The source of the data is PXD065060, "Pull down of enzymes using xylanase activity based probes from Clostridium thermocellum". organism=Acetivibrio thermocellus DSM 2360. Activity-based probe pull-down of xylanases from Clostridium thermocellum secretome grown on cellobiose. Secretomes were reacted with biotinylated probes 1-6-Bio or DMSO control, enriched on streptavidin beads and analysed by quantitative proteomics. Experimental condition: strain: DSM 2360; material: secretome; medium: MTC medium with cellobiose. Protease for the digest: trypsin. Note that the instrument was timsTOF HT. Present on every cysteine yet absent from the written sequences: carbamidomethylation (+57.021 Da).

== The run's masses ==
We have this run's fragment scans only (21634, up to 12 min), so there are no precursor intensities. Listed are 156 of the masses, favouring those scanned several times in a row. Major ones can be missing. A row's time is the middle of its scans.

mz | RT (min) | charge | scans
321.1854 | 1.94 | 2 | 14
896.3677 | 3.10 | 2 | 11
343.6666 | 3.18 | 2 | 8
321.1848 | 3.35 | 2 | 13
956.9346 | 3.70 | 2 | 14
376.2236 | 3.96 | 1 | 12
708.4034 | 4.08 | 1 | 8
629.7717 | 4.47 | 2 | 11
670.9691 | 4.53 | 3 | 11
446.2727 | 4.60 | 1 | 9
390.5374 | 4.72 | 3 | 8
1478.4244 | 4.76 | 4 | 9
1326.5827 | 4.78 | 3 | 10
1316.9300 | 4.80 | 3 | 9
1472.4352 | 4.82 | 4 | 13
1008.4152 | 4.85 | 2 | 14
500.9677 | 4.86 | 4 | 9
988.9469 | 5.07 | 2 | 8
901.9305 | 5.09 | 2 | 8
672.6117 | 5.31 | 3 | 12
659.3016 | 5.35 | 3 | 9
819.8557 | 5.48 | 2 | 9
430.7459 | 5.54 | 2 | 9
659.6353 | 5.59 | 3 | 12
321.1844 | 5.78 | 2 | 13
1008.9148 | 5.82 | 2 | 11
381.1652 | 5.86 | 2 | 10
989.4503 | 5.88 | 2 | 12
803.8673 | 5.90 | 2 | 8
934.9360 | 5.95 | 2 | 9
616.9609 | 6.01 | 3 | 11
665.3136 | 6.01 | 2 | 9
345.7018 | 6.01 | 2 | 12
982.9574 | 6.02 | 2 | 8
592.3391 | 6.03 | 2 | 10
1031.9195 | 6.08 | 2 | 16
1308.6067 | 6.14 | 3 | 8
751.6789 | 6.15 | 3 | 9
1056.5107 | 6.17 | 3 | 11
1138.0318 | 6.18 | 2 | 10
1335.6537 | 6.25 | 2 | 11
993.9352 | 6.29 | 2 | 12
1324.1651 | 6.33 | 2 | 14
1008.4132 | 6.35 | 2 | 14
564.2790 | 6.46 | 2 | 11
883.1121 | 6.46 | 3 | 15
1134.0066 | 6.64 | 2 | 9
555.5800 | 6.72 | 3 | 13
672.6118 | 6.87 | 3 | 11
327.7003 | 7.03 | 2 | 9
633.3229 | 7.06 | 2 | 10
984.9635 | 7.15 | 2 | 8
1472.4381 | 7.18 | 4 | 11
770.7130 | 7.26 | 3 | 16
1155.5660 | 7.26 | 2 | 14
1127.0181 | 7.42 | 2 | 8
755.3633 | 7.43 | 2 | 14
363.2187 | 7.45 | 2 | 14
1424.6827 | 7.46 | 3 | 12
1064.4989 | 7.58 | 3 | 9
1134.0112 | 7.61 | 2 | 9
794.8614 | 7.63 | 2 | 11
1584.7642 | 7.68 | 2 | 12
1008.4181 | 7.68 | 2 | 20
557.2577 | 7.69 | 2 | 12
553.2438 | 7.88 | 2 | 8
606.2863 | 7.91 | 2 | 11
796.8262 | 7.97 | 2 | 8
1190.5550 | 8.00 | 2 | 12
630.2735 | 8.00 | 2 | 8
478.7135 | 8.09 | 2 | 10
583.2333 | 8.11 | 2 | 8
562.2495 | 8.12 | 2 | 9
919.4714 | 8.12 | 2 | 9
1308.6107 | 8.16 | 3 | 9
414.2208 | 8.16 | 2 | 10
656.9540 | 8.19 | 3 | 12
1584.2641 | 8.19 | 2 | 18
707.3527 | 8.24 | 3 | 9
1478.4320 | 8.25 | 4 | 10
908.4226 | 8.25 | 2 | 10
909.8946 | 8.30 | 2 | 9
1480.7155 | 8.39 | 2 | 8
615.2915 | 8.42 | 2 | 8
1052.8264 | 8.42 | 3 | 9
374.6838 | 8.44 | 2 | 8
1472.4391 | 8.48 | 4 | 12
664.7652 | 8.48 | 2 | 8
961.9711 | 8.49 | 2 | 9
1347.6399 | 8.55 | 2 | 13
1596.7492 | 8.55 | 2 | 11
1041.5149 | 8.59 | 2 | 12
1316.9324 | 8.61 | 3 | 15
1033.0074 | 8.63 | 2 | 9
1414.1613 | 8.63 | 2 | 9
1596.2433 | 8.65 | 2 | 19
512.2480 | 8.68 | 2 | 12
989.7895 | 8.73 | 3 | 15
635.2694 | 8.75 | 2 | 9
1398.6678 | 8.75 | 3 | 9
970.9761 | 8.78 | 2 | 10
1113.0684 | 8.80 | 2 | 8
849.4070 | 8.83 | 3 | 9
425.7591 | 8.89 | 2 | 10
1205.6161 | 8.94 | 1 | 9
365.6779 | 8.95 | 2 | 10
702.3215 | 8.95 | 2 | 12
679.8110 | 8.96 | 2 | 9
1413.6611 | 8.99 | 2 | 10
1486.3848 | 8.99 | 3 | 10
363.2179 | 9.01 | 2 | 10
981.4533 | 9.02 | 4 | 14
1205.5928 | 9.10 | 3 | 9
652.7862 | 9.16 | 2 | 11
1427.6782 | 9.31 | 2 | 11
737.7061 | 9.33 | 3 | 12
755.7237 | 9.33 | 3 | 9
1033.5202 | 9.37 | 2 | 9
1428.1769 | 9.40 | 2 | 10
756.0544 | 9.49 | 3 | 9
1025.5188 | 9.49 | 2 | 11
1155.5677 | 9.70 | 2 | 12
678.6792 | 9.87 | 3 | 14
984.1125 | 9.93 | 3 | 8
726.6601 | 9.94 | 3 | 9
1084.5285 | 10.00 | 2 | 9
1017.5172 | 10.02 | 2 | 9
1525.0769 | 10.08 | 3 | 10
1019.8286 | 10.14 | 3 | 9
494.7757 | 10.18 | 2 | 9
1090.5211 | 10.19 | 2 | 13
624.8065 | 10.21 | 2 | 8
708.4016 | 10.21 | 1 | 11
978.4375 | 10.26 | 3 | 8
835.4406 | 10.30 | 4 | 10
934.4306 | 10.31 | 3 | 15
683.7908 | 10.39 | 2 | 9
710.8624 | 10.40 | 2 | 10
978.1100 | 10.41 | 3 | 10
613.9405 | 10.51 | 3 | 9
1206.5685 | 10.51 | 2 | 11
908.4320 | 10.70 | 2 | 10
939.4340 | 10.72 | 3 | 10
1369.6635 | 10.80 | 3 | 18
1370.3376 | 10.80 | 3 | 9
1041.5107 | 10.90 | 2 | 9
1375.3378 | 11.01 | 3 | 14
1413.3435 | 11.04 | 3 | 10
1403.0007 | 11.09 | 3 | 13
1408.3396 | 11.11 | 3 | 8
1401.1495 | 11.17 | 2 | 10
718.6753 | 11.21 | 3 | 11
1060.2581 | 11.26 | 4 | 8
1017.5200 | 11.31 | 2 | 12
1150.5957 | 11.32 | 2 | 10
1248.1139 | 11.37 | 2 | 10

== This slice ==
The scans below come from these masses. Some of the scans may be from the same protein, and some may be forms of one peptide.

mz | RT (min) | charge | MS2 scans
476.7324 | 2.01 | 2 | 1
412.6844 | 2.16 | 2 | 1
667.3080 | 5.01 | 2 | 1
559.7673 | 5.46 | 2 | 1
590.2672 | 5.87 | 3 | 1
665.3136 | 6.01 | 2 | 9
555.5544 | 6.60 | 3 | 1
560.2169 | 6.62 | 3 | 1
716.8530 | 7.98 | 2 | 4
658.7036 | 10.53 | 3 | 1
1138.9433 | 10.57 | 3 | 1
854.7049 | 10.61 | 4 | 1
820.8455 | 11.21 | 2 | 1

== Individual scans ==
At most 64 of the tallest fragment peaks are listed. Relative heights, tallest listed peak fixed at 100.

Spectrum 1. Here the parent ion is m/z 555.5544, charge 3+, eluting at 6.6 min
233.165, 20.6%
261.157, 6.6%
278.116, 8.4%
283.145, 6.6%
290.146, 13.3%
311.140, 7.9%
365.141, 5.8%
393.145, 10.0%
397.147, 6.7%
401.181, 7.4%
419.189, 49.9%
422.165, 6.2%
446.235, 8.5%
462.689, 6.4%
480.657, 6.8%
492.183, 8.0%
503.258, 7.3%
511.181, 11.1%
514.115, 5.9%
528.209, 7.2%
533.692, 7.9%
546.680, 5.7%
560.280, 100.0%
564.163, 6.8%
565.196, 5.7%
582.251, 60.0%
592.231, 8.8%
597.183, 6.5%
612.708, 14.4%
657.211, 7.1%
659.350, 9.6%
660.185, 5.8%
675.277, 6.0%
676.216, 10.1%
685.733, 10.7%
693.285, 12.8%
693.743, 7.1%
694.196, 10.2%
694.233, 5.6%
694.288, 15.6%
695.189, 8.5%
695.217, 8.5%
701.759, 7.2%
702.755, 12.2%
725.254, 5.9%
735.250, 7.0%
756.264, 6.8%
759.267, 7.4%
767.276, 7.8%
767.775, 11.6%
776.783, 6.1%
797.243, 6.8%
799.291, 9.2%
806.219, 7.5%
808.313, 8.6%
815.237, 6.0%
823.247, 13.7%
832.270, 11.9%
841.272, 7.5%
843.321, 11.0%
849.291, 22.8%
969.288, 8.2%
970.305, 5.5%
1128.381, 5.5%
Identified fragments: 290.146 y2 +DR | 419.189 y3 +E | 582.251 y4 +Y | 735.250 y5 +E(+23.96) | 849.291 y6 +N | 702.755 y10^2+ | 261.157 b2 +LF | 401.181 y3-H2O | 832.270 y6-NH3 | 612.708 y9-NH3^2+ | 693.743 y10-H2O^2+ | 694.233 y10-NH3^2+ | 767.276 y11-H2O^2+ | 767.775 y11-NH3^2+ | 233.165 a2
Sequence: LFYNDYNEYEDR with an aluminium ion in place of three protons (+23.958 Da); the site is not settled, highly likely, 90%

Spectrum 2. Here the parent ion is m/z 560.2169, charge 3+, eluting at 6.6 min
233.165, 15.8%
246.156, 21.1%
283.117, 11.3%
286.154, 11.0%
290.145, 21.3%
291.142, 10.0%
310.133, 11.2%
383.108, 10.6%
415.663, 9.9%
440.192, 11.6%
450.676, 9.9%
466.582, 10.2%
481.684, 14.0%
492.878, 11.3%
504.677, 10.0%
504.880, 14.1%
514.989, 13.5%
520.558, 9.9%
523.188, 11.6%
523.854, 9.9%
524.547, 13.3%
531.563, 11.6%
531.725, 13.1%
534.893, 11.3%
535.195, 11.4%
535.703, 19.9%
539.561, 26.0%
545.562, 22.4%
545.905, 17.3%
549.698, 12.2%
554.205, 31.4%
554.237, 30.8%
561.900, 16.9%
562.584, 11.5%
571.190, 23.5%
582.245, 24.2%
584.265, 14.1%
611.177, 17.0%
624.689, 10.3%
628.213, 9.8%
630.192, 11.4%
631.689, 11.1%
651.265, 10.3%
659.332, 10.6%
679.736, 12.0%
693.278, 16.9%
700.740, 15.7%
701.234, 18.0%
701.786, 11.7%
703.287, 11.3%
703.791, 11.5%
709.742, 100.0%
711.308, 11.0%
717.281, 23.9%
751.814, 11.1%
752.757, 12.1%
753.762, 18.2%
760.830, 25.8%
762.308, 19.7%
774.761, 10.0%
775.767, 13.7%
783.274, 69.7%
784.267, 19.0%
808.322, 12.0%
Compared with scan 1, the neutral mass is about 13.99 Da heavier. Recurring here: that scan's y2 and y4. Moved by the same mass, divided by the ion's charge: scan 1's y10^2+ to 709.742.
Identified fragments: 290.145 y2 +DR | 582.245 y4 +YE | 571.190 y8^2+ | 628.213 y9^2+ +N | 709.742 y10^2+ +Y | 783.274 y11^2+ +F | 283.117 y4-NH3^2+ | 693.278 y5-H2O | 808.322 y6-NH3 | 700.740 y10-H2O^2+ | 701.234 y10-NH3^2+ | 774.761 y11-NH3^2+ | 233.165 a2 | 554.205 precursor-H2O^3+
Sequence: LFYNDYNEYEDR, carrying a calcium ion in place of two protons (+37.947 Da) at an undetermined site, highly likely, 90%

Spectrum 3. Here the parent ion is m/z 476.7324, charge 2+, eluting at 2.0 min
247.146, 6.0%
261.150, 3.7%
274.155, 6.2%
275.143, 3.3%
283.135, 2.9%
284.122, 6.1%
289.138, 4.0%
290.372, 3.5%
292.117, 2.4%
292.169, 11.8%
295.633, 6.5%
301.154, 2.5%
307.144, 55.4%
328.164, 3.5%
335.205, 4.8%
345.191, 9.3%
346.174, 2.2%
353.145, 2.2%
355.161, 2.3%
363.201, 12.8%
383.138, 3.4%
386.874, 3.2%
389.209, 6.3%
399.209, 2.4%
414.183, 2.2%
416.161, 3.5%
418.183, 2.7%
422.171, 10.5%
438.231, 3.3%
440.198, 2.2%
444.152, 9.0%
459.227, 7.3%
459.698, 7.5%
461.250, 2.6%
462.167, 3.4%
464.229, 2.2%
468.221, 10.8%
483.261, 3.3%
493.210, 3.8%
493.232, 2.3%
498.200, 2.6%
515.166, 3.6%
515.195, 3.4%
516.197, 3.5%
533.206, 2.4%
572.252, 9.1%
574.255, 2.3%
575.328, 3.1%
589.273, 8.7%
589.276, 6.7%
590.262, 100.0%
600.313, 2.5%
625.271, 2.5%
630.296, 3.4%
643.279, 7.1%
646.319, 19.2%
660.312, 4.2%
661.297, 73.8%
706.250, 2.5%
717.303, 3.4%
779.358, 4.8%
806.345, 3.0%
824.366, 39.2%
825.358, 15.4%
Identified fragments: 307.144 y2 +CK | 422.171 y3 +D | 493.210 y4 +A | 590.262 y5 +P | 295.633 y5^2+ | 661.297 y6 +A | 824.366 y7 +Y | 292.169 b2 +KY | 363.201 b3 +A | 646.319 b6 +PAD | 806.345 b7 +C | 572.252 y5-H2O | 643.279 y6-H2O | 274.155 b2-H2O | 275.143 b2-NH3 | 345.191 b3-H2O | 346.174 b3-NH3 | 335.205 a3 | 468.221 precursor-NH3^2+ | 284.122 int(PAD) | 355.161 int(APAD) | 444.152 int(PADC)
Sequence: KYAPADCK, almost certain, 99%

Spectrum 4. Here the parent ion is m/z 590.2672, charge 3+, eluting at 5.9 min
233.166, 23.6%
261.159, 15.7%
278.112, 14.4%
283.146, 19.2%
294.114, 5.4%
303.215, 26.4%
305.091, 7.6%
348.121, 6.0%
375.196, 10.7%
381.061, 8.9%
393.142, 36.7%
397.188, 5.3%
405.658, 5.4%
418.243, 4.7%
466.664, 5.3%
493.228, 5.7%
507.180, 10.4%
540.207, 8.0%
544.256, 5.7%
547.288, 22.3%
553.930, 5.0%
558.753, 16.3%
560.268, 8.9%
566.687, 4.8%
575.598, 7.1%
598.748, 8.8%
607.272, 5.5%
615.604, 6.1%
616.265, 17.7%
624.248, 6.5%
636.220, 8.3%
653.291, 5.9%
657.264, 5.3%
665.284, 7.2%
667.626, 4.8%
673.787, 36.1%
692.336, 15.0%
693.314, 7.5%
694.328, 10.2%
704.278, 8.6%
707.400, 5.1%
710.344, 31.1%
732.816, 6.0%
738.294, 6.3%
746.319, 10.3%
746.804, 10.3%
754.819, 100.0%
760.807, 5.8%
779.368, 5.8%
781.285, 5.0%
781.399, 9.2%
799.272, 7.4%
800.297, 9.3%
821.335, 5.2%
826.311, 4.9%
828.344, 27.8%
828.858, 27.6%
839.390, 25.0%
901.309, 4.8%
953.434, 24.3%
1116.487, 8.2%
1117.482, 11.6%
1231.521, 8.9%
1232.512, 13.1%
Against scan 2, this peptide measures about 90.15 Da heavier. Moved by the same mass, divided by the ion's charge: scan 2's y8^2+ to 616.265 (y9^2+ here), y10^2+ to 754.819 (y11^2+ here), y11^2+ to 828.344 (y12^2+ here).
Identified fragments: 303.215 y2 +RK | 418.243 y3 +D | 547.288 y4 +E | 710.344 y5 +Y | 839.390 y6 +E | 953.434 y7 +N | 1116.487 y8 +Y | 558.753 y8^2+ | 1231.521 y9 +D | 616.265 y9^2+ | 754.819 y11^2+ +YN | 828.344 y12^2+ +F | 261.159 b2 +LF | 653.291 b5 +YND | 692.336 y5-H2O | 693.314 y5-NH3 | 746.319 y11-NH3^2+ | 233.166 a2 | 278.112 int(YN) | 393.142 int(YND) | 507.180 int(NDYN) | 540.207 int(FYND)
Sequence: LFYNDYNEYEDRK, almost certain, 99%

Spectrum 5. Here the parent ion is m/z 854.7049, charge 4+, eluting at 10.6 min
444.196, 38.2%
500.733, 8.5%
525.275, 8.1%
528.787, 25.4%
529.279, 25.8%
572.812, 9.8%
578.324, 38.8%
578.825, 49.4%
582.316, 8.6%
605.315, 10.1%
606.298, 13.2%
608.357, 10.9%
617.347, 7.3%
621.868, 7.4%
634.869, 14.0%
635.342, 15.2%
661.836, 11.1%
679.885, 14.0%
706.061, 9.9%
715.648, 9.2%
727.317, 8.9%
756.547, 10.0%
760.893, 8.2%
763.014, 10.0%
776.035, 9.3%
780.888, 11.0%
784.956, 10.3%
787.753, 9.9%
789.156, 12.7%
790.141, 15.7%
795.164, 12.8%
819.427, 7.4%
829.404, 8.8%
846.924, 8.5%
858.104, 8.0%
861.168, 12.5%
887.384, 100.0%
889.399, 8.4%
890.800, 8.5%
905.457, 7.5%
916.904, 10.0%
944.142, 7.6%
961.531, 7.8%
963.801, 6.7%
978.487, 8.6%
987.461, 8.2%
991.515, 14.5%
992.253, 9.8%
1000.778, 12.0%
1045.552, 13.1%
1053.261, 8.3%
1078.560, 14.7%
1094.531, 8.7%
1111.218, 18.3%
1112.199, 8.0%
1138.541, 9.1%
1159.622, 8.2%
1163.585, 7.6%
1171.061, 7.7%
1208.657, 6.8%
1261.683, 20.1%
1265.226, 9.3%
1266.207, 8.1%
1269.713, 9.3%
Identified fragments: -
Sequence: not identified

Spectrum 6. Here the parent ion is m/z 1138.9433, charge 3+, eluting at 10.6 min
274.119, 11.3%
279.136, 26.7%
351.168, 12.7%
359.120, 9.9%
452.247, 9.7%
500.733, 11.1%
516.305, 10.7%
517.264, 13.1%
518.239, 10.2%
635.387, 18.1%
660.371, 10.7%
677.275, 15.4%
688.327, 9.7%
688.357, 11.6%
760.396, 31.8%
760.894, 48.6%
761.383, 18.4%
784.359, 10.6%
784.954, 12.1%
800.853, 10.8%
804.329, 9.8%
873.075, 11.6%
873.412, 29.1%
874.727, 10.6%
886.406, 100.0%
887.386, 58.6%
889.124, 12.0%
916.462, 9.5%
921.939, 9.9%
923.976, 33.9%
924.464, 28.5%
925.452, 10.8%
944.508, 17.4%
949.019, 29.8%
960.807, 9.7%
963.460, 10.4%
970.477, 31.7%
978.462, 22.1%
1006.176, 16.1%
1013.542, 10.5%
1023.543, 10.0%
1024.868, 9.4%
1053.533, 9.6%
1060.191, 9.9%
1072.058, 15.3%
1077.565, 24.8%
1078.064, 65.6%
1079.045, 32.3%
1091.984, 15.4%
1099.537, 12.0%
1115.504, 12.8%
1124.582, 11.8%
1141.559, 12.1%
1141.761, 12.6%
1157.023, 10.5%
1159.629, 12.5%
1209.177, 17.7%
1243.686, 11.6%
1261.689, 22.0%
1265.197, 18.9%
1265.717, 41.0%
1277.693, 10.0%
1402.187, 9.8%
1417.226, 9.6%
Identified fragments: 518.239 y5 | 886.406 y9 | 760.396 y15^2+ | 923.976 y18^2+ +PTE | 1077.565 y21^2+ +PPL | 1261.689 b12 | 784.954 b15^2+ +PPL | 1265.197 b24^2+ | 944.508 b9-NH3 | 1243.686 b12-H2O | 760.894 y15^2+ isotope
Sequence: AKPAFYAIVNSVPPLPTEPPVQVIPGDVNGDGR, about even, 60%

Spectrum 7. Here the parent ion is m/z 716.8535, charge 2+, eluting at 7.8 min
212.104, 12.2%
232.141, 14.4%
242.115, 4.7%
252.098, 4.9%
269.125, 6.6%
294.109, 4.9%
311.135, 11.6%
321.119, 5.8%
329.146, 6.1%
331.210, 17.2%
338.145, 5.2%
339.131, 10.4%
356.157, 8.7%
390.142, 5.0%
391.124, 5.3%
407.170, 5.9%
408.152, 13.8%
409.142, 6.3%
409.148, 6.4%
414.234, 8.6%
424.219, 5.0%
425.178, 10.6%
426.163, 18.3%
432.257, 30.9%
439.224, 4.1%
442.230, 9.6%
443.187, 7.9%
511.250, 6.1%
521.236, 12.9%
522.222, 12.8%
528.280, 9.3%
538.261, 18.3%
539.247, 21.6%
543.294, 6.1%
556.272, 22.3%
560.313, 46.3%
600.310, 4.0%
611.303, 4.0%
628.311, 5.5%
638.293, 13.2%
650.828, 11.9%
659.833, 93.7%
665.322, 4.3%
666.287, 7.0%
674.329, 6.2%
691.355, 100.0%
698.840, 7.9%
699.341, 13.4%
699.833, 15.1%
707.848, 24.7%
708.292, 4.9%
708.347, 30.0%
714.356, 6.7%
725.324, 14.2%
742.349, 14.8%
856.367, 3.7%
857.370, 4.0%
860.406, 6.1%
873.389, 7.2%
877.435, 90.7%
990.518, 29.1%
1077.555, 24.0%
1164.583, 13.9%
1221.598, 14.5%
Identified fragments: 232.141 y2 +GR | 331.210 y3 +V | 432.257 y4 +T | 560.313 y5 +Q | 691.355 y6 +M | 877.435 y7 +W | 439.224 y7^2+ | 990.518 y8 +L | 1077.555 y9 +S | 1164.583 y10 +S | 1221.598 y11 +G | 611.303 y11^2+ | 659.833 y12^2+ +P | 212.104 b2 +NP | 269.125 b3 +G | 356.157 b4 +S | 443.187 b5 +S | 556.272 b6 +L | 742.349 b7 +W | 873.389 b8 +M | 543.294 y5-NH3 | 674.329 y6-NH3 | 860.406 y7-NH3 | 650.828 y12-H2O^2+ | 252.098 b3-NH3 | 338.145 b4-H2O | 339.131 b4-NH3 | 425.178 b5-H2O | 426.163 b5-NH3 | 538.261 b6-H2O | 539.247 b6-NH3 | 725.324 b7-NH3 | 856.367 b8-NH3 | 528.280 a6 | 714.356 a7 | 707.848 precursor-H2O^2+ | 708.347 precursor-NH3^2+ | 242.115 int(PGS) | 329.146 int(PGSS) | 442.230 int(PGSSL) | 628.311 int(PGSSLW) | 857.370 b8-NH3 isotope
Sequence: NPGSSLWMQTVGR, almost certain, 99%

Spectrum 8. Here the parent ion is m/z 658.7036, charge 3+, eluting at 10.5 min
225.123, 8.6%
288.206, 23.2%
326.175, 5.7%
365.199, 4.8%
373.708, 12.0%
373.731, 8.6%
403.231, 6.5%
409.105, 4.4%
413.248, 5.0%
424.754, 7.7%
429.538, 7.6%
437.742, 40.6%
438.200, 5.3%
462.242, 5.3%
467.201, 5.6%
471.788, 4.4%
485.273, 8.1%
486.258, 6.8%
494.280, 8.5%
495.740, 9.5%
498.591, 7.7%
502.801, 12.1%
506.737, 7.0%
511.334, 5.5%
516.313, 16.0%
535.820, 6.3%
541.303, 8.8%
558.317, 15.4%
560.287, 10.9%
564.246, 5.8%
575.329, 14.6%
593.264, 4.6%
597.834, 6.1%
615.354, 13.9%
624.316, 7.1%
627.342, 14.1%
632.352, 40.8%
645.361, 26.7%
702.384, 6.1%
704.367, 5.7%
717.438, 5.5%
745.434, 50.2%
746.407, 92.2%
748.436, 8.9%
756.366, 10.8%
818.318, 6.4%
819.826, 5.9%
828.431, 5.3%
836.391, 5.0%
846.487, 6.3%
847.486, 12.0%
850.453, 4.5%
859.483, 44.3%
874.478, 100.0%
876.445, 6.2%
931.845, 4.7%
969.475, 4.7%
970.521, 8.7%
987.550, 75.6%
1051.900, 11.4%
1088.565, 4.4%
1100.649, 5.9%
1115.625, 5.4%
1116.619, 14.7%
Identified fragments: 288.206 y2 +IR | 403.231 y3 +D | 516.313 y4 +L | 645.361 y5 +E | 746.407 y6 +T | 373.708 y6^2+ | 859.483 y7 +L | 1100.649 y9 +IQ | 462.242 b4 | 575.329 b5 +L | 632.352 b6 +G | 745.434 b7 +L | 874.478 b8 +E | 437.742 b8^2+ | 987.550 b9 +I | 494.280 b9^2+ | 1115.625 b10 +Q | 558.317 b10^2+ | 627.342 y5-H2O | 365.199 y6-NH3^2+ | 748.436 y13-NH3^2+ | 970.521 b9-NH3 | 485.273 b9-H2O^2+ | 717.438 a7 | 846.487 a8
Sequence: RYAALGLEIQLTELDIR, almost certain, 99%

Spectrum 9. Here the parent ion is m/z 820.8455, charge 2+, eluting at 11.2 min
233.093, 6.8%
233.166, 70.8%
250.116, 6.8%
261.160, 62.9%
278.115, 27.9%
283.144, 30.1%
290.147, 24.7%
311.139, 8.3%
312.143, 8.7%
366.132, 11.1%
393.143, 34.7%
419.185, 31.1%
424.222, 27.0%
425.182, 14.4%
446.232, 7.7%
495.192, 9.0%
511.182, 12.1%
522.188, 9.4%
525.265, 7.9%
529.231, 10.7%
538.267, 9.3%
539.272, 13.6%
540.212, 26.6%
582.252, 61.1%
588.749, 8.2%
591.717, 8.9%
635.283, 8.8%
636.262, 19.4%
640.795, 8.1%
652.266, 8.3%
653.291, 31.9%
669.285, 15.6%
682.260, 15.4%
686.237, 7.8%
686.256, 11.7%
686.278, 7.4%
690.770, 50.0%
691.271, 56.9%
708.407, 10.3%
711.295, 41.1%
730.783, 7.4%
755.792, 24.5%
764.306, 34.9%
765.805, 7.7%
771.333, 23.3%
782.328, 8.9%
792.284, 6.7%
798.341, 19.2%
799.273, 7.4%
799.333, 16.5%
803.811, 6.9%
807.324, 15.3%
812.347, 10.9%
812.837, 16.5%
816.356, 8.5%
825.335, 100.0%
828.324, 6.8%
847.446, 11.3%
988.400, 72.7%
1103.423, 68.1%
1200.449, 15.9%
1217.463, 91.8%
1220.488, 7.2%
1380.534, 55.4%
Relative to scan 1, the neutral mass is about 23.96 Da lighter. Recurring here: scan 1's b2, y2, y3 and y4. Shifted by that mass, divided by the ion's charge: scan 1's y5 to 711.295, y6 to 825.335, y10^2+ to 690.770.
Identified fragments: 290.147 y2 +DR | 419.185 y3 +E | 582.252 y4 +Y | 711.295 y5 +E | 825.335 y6 +N | 988.400 y7 +Y | 1103.423 y8 +D | 1217.463 y9 +N | 1380.534 y10 +Y | 690.770 y10^2+ | 764.306 y11^2+ +F | 261.160 b2 +LF | 424.222 b3 +Y | 538.267 b4 +N | 653.291 b5 +D | 816.356 b6 +Y | 807.324 y6-H2O | 1200.449 y9-NH3 | 682.260 y10-NH3^2+ | 755.792 y11-NH3^2+ | 635.283 b5-H2O | 636.262 b5-NH3 | 798.341 b6-H2O | 799.333 b6-NH3 | 233.166 a2 | 250.116 int(YN-CO) | 278.115 int(YN) | 283.144 int(FY-CO) | 311.139 int(FY) | 393.143 int(YND) | 425.182 int(FYN) | 540.212 int(FYND) | 691.271 y10^2+ isotope
Sequence: LFYNDYNEYEDR, almost certain, 99%

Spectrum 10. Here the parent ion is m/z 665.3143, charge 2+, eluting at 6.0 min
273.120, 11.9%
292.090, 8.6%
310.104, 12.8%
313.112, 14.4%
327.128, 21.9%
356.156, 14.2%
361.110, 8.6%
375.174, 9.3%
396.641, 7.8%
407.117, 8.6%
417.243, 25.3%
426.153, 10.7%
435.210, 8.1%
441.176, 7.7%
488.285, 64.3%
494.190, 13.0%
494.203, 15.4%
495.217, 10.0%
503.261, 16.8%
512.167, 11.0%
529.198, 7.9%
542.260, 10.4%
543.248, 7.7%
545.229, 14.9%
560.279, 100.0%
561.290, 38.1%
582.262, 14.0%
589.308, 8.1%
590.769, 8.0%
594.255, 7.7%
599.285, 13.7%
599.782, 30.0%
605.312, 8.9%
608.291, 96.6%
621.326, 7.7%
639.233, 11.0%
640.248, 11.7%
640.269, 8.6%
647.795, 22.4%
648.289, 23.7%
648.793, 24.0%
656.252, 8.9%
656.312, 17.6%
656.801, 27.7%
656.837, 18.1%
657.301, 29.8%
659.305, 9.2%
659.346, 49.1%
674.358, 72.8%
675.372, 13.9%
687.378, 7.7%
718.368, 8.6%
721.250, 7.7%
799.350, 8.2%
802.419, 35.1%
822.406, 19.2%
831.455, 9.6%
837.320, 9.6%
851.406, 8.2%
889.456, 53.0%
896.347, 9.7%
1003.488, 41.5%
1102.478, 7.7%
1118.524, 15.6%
Identified fragments: 417.243 y3 +LER | 488.285 y4 +A | 674.358 y5 +W | 802.419 y6 +Q | 889.456 y7 +S | 1003.488 y8 +N | 1118.524 y9 +D | 608.291 y10^2+ +P | 327.128 b3 +NPD | 441.176 b4 +N | 656.252 b6 +SQ | 599.285 y10-H2O^2+ | 599.782 y10-NH3^2+ | 310.104 b3-NH3 | 639.233 b6-NH3 | 896.347 b8-NH3 | 656.312 precursor-H2O^2+ | 656.801 precursor-NH3^2+ | 657.301 precursor-NH3^2+ isotope
Sequence: NPDNSQWALER, almost certain, 99%

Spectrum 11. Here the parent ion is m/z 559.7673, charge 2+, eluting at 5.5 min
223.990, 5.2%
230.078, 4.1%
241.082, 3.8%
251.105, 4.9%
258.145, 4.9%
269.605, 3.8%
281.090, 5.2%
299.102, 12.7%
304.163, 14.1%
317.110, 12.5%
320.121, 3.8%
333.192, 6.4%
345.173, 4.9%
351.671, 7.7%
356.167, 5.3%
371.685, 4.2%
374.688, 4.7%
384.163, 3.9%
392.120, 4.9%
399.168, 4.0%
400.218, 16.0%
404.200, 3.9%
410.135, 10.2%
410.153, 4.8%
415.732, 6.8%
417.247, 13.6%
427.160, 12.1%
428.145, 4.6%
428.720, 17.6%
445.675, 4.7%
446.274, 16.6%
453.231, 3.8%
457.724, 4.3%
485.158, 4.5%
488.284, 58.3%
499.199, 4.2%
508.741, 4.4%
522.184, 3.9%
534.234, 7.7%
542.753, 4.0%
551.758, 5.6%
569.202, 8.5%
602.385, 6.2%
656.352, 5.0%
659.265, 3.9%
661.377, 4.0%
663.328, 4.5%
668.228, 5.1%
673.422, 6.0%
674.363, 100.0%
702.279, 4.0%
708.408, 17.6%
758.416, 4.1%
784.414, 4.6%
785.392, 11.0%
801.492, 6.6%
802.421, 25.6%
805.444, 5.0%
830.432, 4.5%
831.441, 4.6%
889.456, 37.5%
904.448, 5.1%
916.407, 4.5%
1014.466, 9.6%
Against scan 10, this peptide measures about 211.09 Da lighter. Shared peaks include scan 10's y3, y4, y5, y6 and y7. Moved by the same mass: that scan's b4 to 230.078 (b2 here).
Identified fragments: 304.163 y2 +ER | 417.247 y3 +L | 488.284 y4 +A | 674.363 y5 +W | 802.421 y6 +Q | 889.456 y7 +S | 230.078 b2 +DN | 317.110 b3 +S | 702.279 b6 +QWA | 400.218 y3-NH3 | 656.352 y5-H2O | 784.414 y6-H2O | 785.392 y6-NH3 | 299.102 b3-H2O | 427.160 b4-H2O | 428.145 b4-NH3
Sequence: DNSQWALER, almost certain, 99%

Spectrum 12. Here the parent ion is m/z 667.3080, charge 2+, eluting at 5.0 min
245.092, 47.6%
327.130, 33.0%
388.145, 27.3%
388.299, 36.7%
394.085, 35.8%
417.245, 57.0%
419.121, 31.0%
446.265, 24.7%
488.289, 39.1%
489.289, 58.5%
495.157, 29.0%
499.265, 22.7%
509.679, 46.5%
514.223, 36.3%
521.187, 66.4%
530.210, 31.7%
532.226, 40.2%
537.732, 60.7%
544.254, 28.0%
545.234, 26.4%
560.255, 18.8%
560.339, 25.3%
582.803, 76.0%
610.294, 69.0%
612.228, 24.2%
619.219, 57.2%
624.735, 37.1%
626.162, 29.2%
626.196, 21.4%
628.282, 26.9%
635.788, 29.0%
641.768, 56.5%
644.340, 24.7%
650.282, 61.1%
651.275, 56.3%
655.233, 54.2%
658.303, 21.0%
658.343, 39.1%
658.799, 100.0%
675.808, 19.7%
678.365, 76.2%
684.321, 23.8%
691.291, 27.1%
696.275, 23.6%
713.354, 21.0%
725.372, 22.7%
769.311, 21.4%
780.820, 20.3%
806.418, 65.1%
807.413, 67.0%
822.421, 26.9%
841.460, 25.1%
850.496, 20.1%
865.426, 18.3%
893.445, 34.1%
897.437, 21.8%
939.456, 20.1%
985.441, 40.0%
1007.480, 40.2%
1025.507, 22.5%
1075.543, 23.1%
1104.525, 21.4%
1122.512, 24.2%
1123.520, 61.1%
Compared with scan 10, the neutral mass is about 3.99 Da heavier. The peaks in common include scan 10's b3, y3 and y4. Shifted by that mass, divided by the ion's charge: that scan's y6 to 806.418, y7 to 893.445, y8 to 1007.480, y9 to 1122.512, y10^2+ to 610.294.
Identified fragments: 417.245 y3 +LER | 488.289 y4 +A | 678.365 y5 +W(+3.99) | 806.418 y6 +Q | 893.445 y7 +S | 1007.480 y8 +N | 1122.512 y9 +D | 610.294 y10^2+ +P | 327.130 b3 +NPD | 1104.525 y9-H2O | 658.303 precursor-H2O^2+ | 658.799 precursor-NH3^2+
Sequence: NPDNSQW(+3.99)ALER, highly likely, 90%

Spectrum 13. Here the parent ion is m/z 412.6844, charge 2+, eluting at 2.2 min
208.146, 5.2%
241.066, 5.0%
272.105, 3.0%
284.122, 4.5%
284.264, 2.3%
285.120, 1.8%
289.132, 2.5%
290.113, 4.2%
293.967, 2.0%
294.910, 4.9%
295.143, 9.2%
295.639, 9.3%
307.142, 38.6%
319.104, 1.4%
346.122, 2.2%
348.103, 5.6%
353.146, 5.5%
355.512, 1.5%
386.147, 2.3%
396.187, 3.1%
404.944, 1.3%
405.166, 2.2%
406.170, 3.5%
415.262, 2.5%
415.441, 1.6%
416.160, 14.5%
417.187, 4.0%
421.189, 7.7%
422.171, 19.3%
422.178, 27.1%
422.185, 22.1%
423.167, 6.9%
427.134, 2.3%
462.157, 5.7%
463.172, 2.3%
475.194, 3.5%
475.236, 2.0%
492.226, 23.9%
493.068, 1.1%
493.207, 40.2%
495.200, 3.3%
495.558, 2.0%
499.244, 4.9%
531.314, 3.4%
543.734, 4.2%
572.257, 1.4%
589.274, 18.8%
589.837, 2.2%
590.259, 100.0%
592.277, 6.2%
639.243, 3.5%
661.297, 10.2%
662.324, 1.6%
Relative to scan 3, the neutral mass is about 128.10 Da lighter. Recurring here: scan 3's y2, y3, y4, y5 and y6.
Identified fragments: 307.142 y2 +CK | 422.171 y3 +D | 493.207 y4 +A | 590.259 y5 +P | 661.297 y6 +A | 289.132 y2-H2O | 290.113 y2-NH3 | 475.194 y4-H2O | 284.122 int(PAD)
Sequence: YAPADCK, almost certain, 99%

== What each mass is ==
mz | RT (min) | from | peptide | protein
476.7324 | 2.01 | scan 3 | KYAPADCK | Beta-xylanase (A3DGI0)
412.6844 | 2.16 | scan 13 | YAPADCK | Beta-xylanase (A3DGI0)
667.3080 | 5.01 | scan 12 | NPDNSQW(+3.99)ALER | Beta-xylanase (A3DGI0)
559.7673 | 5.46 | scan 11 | DNSQWALER | Beta-xylanase (A3DGI0)
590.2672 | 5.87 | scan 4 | LFYNDYNEYEDRK | Beta-xylanase (A3DGI0)
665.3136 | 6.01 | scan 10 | NPDNSQWALER | Beta-xylanase (A3DGI0)
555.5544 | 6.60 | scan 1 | LFYNDYNEYEDR, carrying an aluminium ion in place of three protons (+23.958 Da) at an undetermined site | Beta-xylanase (A3DGI0)
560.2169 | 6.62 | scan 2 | LFYNDYNEYEDR plus a calcium ion in place of two protons (+37.947 Da), site not determined | Beta-xylanase (A3DGI0)
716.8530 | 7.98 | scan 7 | NPGSSLWMQTVGR | Beta-xylanase (A3DGI0)
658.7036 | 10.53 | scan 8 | RYAALGLEIQLTELDIR | Beta-xylanase (A3DGI0)
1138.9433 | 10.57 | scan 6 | AKPAFYAIVNSVPPLPTEPPVQVIPGDVNGDGR (uncertain) | Beta-xylanase (A3DGI0), if the peptide is right
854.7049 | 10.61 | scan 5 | unknown | -
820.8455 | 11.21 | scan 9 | LFYNDYNEYEDR | Beta-xylanase (A3DGI0)

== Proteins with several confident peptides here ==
- Scans 1, 2, 3, 4, 7, 8, 9, 10, 11, 12 and 13: 8 peptides of Beta-xylanase (Cthe_1838, A3DGI0). These scans cover residues 371-383, 395-415 and 457-484 of its 619 residues. Scan 6 may belong here too.